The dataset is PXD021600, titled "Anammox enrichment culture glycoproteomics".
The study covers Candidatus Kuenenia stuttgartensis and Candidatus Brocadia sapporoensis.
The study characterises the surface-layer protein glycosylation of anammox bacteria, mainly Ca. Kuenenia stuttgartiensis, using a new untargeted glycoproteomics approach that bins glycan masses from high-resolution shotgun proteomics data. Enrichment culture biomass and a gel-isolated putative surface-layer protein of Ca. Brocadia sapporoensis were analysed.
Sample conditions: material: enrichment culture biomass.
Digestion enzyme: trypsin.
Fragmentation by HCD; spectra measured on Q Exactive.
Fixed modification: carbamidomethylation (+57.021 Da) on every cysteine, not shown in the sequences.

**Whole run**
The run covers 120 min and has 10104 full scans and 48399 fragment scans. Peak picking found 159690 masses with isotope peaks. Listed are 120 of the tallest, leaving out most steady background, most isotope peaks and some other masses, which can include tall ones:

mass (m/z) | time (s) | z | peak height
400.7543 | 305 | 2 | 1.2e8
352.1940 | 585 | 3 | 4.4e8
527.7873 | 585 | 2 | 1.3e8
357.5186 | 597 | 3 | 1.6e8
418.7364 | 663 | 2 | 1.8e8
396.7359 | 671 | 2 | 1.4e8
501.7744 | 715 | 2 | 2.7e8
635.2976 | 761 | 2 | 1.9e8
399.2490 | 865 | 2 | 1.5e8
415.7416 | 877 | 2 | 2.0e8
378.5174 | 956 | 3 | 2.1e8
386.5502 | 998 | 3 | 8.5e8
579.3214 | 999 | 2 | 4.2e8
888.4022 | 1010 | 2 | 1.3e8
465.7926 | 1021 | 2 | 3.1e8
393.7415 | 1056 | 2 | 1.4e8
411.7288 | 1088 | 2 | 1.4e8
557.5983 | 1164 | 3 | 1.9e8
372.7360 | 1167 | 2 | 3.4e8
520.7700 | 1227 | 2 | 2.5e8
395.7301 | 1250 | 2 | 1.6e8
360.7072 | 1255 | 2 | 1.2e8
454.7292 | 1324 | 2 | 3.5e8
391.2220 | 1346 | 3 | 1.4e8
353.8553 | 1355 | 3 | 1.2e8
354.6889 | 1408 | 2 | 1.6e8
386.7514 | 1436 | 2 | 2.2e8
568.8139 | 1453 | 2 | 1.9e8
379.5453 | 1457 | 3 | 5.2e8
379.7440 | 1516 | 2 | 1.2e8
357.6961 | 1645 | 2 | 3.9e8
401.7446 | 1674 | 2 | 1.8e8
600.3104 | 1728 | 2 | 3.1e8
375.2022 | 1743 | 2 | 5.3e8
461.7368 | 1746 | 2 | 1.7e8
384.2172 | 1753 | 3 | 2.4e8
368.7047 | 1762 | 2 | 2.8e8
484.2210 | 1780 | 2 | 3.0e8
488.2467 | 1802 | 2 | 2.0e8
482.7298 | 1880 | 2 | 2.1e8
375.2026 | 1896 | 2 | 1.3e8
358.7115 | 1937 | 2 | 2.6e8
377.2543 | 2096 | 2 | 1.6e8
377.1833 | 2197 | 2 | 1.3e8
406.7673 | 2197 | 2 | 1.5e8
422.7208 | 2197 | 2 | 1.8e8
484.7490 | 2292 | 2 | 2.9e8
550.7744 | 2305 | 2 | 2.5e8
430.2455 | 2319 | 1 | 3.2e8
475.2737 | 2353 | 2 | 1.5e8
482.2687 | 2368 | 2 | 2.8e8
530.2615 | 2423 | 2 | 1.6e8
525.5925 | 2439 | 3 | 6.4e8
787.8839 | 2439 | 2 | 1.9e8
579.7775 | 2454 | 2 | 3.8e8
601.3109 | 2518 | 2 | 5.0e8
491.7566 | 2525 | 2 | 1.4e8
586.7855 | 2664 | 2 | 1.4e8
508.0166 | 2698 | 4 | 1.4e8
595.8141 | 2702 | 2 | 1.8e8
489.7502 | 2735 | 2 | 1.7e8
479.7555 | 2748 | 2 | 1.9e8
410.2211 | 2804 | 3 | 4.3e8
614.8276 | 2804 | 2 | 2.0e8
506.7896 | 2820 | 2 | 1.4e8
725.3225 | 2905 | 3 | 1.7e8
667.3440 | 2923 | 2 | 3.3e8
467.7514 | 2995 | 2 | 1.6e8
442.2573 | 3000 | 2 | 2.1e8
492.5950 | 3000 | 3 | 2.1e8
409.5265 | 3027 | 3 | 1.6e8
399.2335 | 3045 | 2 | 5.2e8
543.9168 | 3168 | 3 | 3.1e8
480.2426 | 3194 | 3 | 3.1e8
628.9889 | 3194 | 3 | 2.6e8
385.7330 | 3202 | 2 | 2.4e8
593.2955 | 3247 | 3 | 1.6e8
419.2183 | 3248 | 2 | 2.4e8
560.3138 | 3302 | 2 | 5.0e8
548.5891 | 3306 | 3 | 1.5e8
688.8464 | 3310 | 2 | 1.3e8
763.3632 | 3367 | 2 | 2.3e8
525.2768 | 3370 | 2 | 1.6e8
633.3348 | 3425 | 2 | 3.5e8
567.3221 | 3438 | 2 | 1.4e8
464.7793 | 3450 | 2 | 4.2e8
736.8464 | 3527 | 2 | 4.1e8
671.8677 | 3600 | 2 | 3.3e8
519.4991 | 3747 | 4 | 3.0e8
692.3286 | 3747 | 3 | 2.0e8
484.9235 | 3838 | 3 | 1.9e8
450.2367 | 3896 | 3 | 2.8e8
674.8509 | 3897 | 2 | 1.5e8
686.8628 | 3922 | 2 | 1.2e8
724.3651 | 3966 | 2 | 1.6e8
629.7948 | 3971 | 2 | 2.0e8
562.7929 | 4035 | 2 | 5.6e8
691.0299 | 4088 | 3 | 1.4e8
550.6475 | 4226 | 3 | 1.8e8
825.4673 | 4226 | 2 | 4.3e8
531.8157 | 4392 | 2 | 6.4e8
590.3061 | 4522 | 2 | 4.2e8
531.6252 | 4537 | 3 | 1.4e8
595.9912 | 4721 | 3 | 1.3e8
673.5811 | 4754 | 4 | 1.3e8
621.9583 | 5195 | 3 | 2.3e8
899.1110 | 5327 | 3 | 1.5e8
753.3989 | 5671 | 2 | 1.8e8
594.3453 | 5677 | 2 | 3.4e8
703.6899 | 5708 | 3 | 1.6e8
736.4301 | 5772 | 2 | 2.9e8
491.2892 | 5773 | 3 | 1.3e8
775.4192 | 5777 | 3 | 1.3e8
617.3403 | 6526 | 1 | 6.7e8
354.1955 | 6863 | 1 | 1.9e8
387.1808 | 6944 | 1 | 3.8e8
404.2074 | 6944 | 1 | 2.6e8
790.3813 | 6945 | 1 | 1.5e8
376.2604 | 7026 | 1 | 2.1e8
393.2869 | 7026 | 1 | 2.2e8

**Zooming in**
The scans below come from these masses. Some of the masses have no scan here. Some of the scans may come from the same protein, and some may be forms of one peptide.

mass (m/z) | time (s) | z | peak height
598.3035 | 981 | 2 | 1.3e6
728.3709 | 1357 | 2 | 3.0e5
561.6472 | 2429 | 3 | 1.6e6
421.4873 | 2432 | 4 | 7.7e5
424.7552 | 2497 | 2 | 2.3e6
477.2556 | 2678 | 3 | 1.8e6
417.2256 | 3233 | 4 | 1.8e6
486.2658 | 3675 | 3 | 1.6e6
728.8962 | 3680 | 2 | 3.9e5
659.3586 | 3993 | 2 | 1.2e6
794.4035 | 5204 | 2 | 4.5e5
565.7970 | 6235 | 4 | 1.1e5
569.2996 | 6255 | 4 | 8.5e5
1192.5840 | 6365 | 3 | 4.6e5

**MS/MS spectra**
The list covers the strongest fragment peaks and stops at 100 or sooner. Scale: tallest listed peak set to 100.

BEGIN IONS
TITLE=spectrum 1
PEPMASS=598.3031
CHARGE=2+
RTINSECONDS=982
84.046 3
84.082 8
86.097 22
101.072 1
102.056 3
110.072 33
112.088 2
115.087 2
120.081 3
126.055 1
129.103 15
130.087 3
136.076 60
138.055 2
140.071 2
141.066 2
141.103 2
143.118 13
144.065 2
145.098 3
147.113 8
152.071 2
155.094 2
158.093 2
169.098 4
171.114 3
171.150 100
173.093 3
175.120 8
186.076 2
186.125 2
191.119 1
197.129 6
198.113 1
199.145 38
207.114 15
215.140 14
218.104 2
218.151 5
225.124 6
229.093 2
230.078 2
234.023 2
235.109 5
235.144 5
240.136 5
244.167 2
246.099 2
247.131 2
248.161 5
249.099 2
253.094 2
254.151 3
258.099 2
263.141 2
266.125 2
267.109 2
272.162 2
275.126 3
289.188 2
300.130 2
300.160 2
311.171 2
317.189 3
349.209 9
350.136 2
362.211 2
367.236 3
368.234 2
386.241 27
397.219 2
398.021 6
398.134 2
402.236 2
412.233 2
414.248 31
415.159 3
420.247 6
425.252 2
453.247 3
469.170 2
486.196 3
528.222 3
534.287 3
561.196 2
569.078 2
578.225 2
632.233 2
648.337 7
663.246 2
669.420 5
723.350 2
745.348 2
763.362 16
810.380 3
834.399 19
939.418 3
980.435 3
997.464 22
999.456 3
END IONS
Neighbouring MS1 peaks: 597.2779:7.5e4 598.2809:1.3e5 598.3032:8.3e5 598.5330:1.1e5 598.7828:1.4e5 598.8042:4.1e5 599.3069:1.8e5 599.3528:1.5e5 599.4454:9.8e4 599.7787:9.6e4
Ions assigned: 147.11 is y1 +K; 248.16 is y2 +T; 349.21 is y3 +T; 420.25 is y4 +A; 534.29 is y5 +N; 648.34 is y6 +N; 763.36 is y7 +D; 834.40 is y8 +A; 997.46 is y9 +Y; 199.15 is b2 +VV; 362.21 is b3 +Y; 129.10 is y1-H2O; 130.09 is y1-NH3; 402.24 is y4-H2O; 745.35 is y7-H2O; 980.44 is y9-NH3; 171.15 is a2; 145.10 is int AT-CO; 173.09 is int AT; 207.11 is int YA-CO; 229.09 is int NN; 230.08 is int DN; 235.11 is int YA; 235.14 is int VY-CO; 263.14 is int VY; 300.13 is int NNA; 350.14 is int YAD; 415.16 is int ADNN; 84.08 is imm(K-NH3); 136.08 is imm(Y)
Peptide call: VVYADNNATTK (prob. 99%)
Protein: Cysteine desulfurase (nifS, Q1Q2D8, Kuenenia stuttgartiensis)

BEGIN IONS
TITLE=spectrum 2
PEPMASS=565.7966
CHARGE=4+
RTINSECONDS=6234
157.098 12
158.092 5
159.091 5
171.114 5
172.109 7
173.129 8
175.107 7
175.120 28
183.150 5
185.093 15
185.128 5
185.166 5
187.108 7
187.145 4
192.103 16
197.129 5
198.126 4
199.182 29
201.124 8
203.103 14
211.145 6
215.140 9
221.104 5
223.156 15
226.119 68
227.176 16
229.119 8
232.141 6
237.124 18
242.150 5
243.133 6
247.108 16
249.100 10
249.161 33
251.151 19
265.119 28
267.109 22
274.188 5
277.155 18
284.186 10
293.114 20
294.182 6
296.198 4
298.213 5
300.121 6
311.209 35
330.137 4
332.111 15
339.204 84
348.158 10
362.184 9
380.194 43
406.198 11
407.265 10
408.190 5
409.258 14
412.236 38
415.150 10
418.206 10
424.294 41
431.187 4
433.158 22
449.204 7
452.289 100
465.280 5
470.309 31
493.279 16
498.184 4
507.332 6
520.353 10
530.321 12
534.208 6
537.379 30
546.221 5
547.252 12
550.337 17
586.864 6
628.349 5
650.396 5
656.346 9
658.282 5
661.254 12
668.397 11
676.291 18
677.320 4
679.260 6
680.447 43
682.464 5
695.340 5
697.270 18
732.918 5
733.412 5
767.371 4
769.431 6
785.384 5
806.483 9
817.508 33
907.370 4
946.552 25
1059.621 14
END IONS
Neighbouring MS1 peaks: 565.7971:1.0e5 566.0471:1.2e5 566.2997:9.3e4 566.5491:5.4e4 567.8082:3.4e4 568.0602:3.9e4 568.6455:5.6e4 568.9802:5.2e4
Ions assigned: 175.12 is y1 +R; 274.19 is y2 +V; 470.31 is y4 +PV; 284.19 is y5++ +P; 680.45 is y6 +L; 817.51 is y7 +H; 409.26 is y7++; 946.55 is y8 +E; 530.32 is y9++ +I; 586.86 is y10++ +I; 668.40 is y11++ +Y; 732.92 is y12++ +E; 265.12 is b2 +YT; 697.27 is b6; 158.09 is y1-NH3; 550.34 is y5-NH3; 247.11 is b2-H2O; 348.16 is b3-H2O; 449.20 is b4-H2O; 679.26 is b6-H2O; 907.37 is b8-H2O; 237.12 is a2; 294.18 is int PPV; 296.20 is int PVV; 332.11 is int TDD; 362.18 is int IEH-H2O; 380.19 is int IEH; 406.20 is int EYI; 407.27 is int LPPV; 433.16 is int TTDD; 493.28 is int IIEH
Peptide call: YTTTDDVEYIIEHLPPVVR (prob. 99%)
Protein: Cysteine desulfurase (nifS, Q1Q2D8, Kuenenia stuttgartiensis)

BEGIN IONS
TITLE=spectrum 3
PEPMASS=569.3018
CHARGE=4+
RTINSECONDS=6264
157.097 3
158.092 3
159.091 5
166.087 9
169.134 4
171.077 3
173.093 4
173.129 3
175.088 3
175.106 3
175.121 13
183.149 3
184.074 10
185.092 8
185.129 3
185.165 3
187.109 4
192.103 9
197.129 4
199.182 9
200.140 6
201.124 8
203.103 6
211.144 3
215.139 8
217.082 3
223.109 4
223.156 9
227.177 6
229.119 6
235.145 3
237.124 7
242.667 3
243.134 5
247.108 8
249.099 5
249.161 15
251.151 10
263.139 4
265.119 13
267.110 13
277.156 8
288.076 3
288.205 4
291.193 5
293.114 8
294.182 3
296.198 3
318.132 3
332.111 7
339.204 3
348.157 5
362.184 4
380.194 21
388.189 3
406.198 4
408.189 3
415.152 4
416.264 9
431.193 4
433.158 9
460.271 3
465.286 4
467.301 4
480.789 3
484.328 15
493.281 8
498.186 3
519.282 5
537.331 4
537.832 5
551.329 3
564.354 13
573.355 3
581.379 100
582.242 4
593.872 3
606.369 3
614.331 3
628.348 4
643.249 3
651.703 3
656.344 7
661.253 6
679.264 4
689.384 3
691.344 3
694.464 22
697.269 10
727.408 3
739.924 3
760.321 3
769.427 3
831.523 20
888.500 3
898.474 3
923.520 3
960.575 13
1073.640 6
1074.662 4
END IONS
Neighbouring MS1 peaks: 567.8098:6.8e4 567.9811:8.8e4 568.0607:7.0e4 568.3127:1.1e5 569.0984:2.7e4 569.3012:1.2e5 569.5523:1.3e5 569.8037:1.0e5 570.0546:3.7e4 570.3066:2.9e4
Against scan 2, this peptide measures about 14.02 Da heavier. Shared peaks include scan 2's b2 and b6. Moved by the same mass, divided by the ion's charge: scan 2's y2 to 288.21, y4 to 484.33, y5++ to 291.19, y6 to 694.46, y7 to 831.52.
Ions assigned: 288.21 is y2 +VR[Methyl]; 484.33 is y4 +PV; 242.67 is y4++; 581.38 is y5 +P; 291.19 is y5++; 694.46 is y6 +L; 831.52 is y7 +H; 416.26 is y7++; 960.58 is y8 +E; 480.79 is y8++; 537.33 is y9++ +I; 593.87 is y10++ +I; 739.92 is y12++ +EY; 265.12 is b2 +YT; 582.24 is b5 +TTD; 697.27 is b6 +D; 467.30 is y4-NH3; 564.35 is y5-NH3; 247.11 is b2-H2O; 348.16 is b3-H2O; 679.26 is b6-H2O; 237.12 is a2; 169.13 is int PV-CO; 183.15 is int LP-CO; 185.09 is int TT-H2O; 197.13 is int PV; 199.18 is int II-CO; 201.12 is int VE-CO; 203.10 is int TT; 211.14 is int LP; 215.14 is int IE-CO; 217.08 is int TD; 223.16 is int HL-CO; 227.18 is int II; 229.12 is int VE; 243.13 is int IE; 249.10 is int EH-H2O; 249.16 is int YI-CO; 251.15 is int HL; 267.11 is int EH; 277.16 is int YI; 293.11 is int EY; 294.18 is int PPV; 296.20 is int PVV; 318.13 is int TTD; 332.11 is int TDD; 362.18 is int IEH-H2O; 380.19 is int IEH; 388.19 is int EYI-H2O; 406.20 is int EYI; 433.16 is int TTDD; 493.28 is int IIEH; 519.28 is int EYII
Peptide call: YTTTDDVEYIIEHLPPVVR[Methyl] (prob. 55%)
Protein: Cysteine desulfurase (nifS, Q1Q2D8, Kuenenia stuttgartiensis), if the peptide is right

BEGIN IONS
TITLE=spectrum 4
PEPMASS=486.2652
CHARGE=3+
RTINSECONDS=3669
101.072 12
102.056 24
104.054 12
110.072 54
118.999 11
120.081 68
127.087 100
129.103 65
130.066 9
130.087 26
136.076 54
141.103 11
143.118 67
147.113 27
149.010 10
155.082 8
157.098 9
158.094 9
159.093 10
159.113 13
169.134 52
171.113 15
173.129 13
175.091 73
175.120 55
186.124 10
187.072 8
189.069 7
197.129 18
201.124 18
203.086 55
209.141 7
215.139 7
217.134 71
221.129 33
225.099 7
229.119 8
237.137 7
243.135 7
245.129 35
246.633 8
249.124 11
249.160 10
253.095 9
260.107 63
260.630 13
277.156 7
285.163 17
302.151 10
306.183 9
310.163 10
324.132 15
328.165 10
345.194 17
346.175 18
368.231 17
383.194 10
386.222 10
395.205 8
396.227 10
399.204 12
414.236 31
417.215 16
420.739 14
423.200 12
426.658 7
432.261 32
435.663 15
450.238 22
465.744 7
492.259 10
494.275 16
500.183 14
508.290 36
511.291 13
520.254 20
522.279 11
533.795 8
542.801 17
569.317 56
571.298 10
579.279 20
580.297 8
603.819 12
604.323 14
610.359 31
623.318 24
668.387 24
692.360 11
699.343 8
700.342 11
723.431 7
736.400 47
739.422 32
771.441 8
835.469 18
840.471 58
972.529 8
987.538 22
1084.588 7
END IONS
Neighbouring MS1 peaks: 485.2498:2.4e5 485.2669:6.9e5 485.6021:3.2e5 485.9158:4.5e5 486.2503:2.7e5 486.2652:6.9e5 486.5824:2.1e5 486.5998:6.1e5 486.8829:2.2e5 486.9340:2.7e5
Ions assigned: 175.12 is y1 +R; 432.26 is y4 +GSI; 569.32 is y5 +H; 285.16 is y5++; 668.39 is y6 +V; 739.42 is y7 +A; 840.47 is y8 +T; 420.74 is y8++; 987.54 is y9 +F; 494.28 is y9++; 1084.59 is y10 +P; 542.80 is y10++; 203.09 is b2 +AM; 260.11 is b3 +G; 158.09 is y1-NH3; 533.80 is y10-H2O++; 175.09 is a2; 328.17 is int PFT-H2O; 346.18 is int PFT; 395.21 is int HGSI; 417.22 is int PFTA; 104.05 is imm(M); 110.07 is imm(H); 120.08 is imm(F)
Peptide call: AMGIPFTAVHGSIR (prob. 99%)
Protein: Cysteine desulfurase (nifS, Q1Q2D8, Kuenenia stuttgartiensis)

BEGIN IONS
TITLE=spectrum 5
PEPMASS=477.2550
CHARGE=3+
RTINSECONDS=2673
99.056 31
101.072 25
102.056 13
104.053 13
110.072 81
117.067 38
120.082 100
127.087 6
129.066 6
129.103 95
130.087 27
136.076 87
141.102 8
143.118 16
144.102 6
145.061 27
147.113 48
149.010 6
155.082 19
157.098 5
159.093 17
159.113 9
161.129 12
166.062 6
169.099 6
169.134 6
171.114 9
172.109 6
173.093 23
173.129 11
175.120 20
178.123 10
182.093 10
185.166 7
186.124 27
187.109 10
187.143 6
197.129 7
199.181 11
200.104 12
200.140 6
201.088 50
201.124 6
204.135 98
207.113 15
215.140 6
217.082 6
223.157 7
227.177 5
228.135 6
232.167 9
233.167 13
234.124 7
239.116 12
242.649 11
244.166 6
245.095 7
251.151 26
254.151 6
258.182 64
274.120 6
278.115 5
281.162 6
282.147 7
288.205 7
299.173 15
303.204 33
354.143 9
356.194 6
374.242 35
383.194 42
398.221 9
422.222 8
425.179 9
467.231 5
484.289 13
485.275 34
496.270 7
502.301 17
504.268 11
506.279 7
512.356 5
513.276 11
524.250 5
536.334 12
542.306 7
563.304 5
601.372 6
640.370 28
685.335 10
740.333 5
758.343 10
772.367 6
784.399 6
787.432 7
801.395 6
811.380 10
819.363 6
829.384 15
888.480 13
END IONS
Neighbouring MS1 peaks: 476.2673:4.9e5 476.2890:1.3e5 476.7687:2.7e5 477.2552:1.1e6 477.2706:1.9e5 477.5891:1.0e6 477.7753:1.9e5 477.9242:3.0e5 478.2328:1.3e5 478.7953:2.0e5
Ions assigned: 147.11 is y1 +K; 204.14 is y2 +G; 303.20 is y3 +V; 374.24 is y4 +A; 502.30 is y5 +Q; 601.37 is y6 +V; 787.43 is y8 +DA; 888.48 is y9 +T; 513.28 is y10++ +H; 145.06 is b2 +GS; 758.34 is b7; 829.38 is b8 +A; 129.10 is y1-H2O; 130.09 is y1-NH3; 186.12 is y2-H2O; 187.11 is y2-NH3; 485.28 is y5-NH3; 504.27 is y10-H2O++; 274.12 is b3-H2O; 740.33 is b7-H2O; 811.38 is b8-H2O; 117.07 is a2; 801.40 is a8; 228.14 is int AVG; 299.17 is int AVQ; 354.14 is int HTD; 356.19 is int QAVG; 398.22 is int FLH; 425.18 is int HTDA; 467.23 is int LHTD; 101.07 is imm(Q); 110.07 is imm(H); 120.08 is imm(F)
Peptide call: GSFLHTDAVQAVGK (prob. 99%)
Protein: Cysteine desulfurase (nifS, Q1Q2D8, Kuenenia stuttgartiensis)

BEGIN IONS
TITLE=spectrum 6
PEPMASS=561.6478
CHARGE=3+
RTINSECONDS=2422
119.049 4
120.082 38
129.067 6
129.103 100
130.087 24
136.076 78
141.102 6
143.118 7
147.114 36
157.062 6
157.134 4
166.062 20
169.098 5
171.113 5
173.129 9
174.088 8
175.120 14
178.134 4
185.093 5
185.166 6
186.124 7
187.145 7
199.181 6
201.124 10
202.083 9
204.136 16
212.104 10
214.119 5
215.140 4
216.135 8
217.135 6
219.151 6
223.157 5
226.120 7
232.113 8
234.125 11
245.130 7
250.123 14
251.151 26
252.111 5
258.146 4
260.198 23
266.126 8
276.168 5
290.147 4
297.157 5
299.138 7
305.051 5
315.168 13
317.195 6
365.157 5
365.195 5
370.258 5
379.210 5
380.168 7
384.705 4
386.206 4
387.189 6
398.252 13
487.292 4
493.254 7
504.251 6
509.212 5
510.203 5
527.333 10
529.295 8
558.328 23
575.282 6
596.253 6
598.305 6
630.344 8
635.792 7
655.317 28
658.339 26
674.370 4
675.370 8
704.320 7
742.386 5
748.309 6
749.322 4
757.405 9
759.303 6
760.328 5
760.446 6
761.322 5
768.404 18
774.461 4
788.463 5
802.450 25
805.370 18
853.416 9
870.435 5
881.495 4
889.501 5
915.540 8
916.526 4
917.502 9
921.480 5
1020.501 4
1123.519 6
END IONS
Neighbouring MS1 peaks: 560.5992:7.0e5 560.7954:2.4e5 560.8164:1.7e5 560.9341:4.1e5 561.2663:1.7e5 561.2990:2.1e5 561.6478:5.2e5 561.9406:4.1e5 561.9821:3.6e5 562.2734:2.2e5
Ions assigned: 147.11 is y1 +K; 598.31 is y5; 655.32 is y6 +G; 768.40 is y7 +I; 384.71 is y7++; 881.50 is y8 +I; 186.12 is b2 +KG; 487.29 is b5 +TSI; 558.33 is b6 +A; 802.45 is b8 +PF; 915.54 is b9 +I; 129.10 is y1-H2O; 130.09 is y1-NH3; 258.15 is y2-H2O; 386.21 is y3-H2O; 387.19 is y3-NH3; 169.10 is b2-NH3; 774.46 is a8; 252.11 is int GGH; 365.20 is int IGGH; 380.17 is int GGHQ; 120.08 is imm(F)
Peptide call: KGTSIAPFIIGGHQEK (prob. 99%)
Protein: Cysteine desulfurase (nifS, Q1Q2D8, Kuenenia stuttgartiensis)

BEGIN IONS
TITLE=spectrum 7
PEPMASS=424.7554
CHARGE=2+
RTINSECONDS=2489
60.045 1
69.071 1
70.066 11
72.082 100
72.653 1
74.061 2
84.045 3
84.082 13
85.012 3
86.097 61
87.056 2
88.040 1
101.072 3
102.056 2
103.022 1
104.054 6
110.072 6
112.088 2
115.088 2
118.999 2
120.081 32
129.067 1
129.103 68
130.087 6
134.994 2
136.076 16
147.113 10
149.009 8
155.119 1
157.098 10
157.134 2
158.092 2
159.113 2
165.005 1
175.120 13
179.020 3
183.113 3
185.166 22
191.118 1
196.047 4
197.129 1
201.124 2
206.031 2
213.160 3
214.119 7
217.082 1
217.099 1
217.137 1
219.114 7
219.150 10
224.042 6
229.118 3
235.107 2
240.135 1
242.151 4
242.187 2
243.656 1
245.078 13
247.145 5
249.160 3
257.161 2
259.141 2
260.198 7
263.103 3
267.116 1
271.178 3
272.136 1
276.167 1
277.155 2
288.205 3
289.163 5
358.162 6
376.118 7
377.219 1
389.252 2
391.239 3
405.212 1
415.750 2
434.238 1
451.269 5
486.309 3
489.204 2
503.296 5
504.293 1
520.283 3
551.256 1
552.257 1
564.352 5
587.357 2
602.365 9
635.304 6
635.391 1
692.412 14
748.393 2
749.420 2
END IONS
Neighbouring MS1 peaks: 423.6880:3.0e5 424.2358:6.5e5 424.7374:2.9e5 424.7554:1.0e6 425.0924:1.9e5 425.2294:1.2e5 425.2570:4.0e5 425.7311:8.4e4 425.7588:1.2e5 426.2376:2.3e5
Ions assigned: 175.12 is y1 +R; 288.21 is y2 +I; 451.27 is y3 +Y; 564.35 is y4 +L; 635.39 is y5 +A; 692.41 is y6 +G; 157.10 is b2 +GV; 214.12 is b3 +G; 158.09 is y1-NH3; 271.18 is y2-NH3; 434.24 is y3-NH3; 129.10 is a2; 415.75 is precursor-H2O++; 101.07 is int GA-CO; 129.07 is int GA; 242.15 is int GAL; 249.16 is int LY-CO; 277.16 is int LY; 405.21 is int GALY; 72.08 is imm(V); 86.10 is imm(L/I); 112.09 is imm(R-NH3); 136.08 is imm(Y)
Peptide call: GVGALYIR (prob. 99%)
Protein: Cysteine desulfurase (nifS, Q1Q2D8, Kuenenia stuttgartiensis)

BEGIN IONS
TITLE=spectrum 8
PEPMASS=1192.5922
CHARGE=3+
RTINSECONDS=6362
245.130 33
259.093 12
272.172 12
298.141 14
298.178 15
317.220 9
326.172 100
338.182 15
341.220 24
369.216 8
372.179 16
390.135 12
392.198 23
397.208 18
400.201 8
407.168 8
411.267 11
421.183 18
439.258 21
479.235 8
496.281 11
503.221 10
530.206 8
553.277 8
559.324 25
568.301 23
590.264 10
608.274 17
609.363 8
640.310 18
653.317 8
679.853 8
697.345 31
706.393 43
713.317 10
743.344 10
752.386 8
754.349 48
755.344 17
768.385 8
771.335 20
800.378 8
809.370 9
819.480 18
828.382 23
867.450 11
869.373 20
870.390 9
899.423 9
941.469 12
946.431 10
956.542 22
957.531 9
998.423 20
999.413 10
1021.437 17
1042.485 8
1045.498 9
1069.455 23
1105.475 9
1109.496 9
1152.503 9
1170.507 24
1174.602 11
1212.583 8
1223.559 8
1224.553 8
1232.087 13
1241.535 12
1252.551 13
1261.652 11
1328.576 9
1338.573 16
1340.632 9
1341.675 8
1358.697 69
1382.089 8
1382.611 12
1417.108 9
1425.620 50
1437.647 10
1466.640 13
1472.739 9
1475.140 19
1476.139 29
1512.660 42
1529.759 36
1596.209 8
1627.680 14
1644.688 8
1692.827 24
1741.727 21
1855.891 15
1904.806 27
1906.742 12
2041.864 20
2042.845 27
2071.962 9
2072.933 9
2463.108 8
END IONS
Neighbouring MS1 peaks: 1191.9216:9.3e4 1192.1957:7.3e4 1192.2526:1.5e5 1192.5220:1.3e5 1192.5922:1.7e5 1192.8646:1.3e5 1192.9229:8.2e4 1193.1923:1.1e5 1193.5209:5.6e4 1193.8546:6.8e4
Ions assigned: 317.22 is y3 +VAK; 559.32 is y6 +GGQ; 706.39 is y7 +F; 819.48 is y8 +I; 956.54 is y9 +H; 1174.60 is y11 +SM; 1261.65 is y12 +S; 1358.70 is y13 +P; 679.85 is y13++; 1472.74 is y14 +N; 1529.76 is y15 +G; 1692.83 is y16 +Y; 1855.89 is y17 +Y; 2071.96 is y19 +SE; 1232.09 is y22++ +PFF; 397.21 is b4; 496.28 is b5 +V; 609.36 is b6 +L; 867.45 is b8 +EE; 1341.68 is y13-NH3; 1223.56 is y22-NH3++; 369.22 is a4; 298.14 is int APE; 326.17 is int PEV; 372.18 is int LEE; 390.14 is int EEM; 392.20 is int PFF; 439.26 is int PEVL; 479.24 is int PFFS; 503.22 is int LEEM; 568.30 is int PEVLE; 608.27 is int PFFSE; 697.35 is int PEVLEE; 771.34 is int PFFSEY
Peptide call: VAPEVLEEMLPFFSEYYGNPSSMHIFGGQVAK with an M+2 precursor (prob. 90%)
Protein: Cysteine desulfurase (nifS, Q1Q2D8, Kuenenia stuttgartiensis)

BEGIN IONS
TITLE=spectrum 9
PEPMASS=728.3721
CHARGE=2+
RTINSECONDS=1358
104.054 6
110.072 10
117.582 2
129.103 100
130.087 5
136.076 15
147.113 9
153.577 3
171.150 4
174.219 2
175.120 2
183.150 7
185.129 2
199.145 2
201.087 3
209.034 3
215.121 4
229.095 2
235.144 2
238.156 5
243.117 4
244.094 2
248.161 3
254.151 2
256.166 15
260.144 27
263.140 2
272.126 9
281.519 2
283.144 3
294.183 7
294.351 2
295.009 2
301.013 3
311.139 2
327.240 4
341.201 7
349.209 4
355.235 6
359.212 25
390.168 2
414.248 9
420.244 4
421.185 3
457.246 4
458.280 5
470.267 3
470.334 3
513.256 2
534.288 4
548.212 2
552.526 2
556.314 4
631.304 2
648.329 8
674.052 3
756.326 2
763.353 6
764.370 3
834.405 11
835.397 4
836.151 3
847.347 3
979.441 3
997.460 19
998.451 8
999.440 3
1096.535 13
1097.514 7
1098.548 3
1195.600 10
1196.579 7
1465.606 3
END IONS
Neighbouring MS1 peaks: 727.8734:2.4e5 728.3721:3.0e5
Ions assigned: 147.11 is y1 +K; 248.16 is y2 +T; 349.21 is y3 +T; 420.24 is y4 +A; 534.29 is y5 +N; 648.33 is y6 +N; 763.35 is y7 +D; 834.41 is y8 +A; 997.46 is y9 +Y; 1096.54 is y10 +V; 1195.60 is y11 +V; 260.14 is b2 +MK; 359.21 is b3 +V; 458.28 is b4 +V; 129.10 is y1-H2O; 130.09 is y1-NH3; 631.30 is y6-NH3; 979.44 is y9-H2O; 243.12 is b2-NH3; 341.20 is b3-H2O; 327.24 is int KVV; 104.05 is imm(M); 136.08 is imm(Y)
Peptide call: MKVVYADNNATTK with an M+1 precursor (prob. 99%)
Protein: Cysteine desulfurase (nifS, Q1Q2D8, Kuenenia stuttgartiensis)

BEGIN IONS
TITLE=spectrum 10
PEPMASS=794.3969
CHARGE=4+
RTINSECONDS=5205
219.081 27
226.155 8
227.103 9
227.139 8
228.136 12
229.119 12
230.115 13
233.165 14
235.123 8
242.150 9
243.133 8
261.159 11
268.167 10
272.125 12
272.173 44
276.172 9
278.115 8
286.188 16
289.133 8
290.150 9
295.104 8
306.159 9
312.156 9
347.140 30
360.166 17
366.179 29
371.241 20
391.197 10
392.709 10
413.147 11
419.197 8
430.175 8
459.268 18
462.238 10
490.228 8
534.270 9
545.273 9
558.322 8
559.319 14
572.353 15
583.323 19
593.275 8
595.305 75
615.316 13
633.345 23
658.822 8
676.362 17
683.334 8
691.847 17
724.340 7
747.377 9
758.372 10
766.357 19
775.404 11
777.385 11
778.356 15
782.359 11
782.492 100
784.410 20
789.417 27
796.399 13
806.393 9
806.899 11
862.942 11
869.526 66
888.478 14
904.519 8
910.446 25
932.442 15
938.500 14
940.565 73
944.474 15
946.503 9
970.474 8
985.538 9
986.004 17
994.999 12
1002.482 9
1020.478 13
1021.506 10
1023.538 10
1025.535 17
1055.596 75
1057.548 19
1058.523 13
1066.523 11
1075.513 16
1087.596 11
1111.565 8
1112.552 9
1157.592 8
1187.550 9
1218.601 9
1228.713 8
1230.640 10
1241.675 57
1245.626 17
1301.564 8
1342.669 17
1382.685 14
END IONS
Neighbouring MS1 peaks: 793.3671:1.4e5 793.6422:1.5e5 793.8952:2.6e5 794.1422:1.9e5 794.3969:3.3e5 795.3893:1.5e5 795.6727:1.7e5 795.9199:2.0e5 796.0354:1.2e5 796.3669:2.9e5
Ions assigned: 290.15 is y2 +DR; 559.32 is y5 +LGV; 789.42 is y7 +TE; 888.48 is y8 +V; 1025.54 is y9 +H; 1245.63 is y11 +GY; 1382.69 is y12 +H; 691.85 is y12++; 806.39 is y14++ +TQ; 862.94 is y15++ +L; 944.47 is y16++ +Y; 995.00 is y17++ +T; 229.12 is b2 +VE; 366.18 is b3 +H; 534.27 is b5 +PA; 633.35 is b6 +V; 796.40 is b7 +Y; 910.45 is b8 +N; 1023.54 is b9 +L; 724.34 is b12++ +CTY; 683.33 is y12-NH3++; 986.00 is y17-H2O++; 268.17 is int PAV; 272.13 is int GVD; 306.16 is int HPA; 391.20 is int YNL; 545.27 is int PAVYN; 806.90 is y14++ isotope
Peptide call: VEHPAVYNLCTYLTQHGYHVTELGVDR with an M+3 precursor (prob. 99%)
Protein: Cysteine desulfurase (nifS, Q1Q2D8, Kuenenia stuttgartiensis)

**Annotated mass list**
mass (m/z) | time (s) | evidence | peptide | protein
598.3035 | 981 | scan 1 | VVYADNNATTK | nifS
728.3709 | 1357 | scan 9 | MKVVYADNNATTK with an M+1 precursor | nifS
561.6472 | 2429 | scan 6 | KGTSIAPFIIGGHQEK | nifS
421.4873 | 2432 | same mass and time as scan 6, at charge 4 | KGTSIAPFIIGGHQEK | nifS
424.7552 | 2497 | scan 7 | GVGALYIR | nifS
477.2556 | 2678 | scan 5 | GSFLHTDAVQAVGK | nifS
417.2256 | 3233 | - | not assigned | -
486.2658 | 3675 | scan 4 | AMGIPFTAVHGSIR | nifS
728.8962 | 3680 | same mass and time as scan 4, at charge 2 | AMGIPFTAVHGSIR | nifS
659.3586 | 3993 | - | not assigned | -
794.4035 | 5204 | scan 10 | VEHPAVYNLCTYLTQHGYHVTELGVDR with an M+3 precursor | nifS
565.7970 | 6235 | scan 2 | YTTTDDVEYIIEHLPPVVR | nifS
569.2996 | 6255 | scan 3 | YTTTDDVEYIIEHLPPVVR[Methyl] (uncertain) | nifS, if the peptide is right
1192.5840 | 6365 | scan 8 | VAPEVLEEMLPFFSEYYGNPSSMHIFGGQVAK with an M+2 precursor | nifS

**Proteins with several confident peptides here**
- Scans 1, 2, 4, 5, 6, 7, 8, 9 and 10: 9 peptides of Cysteine desulfurase (nifS, Q1Q2D8, Kuenenia stuttgartiensis). These scans cover residues 1-45, 97-123, 169-182, 207-230, 337-350 and 356-374 of its 397 residues. Scan 3 may belong here too.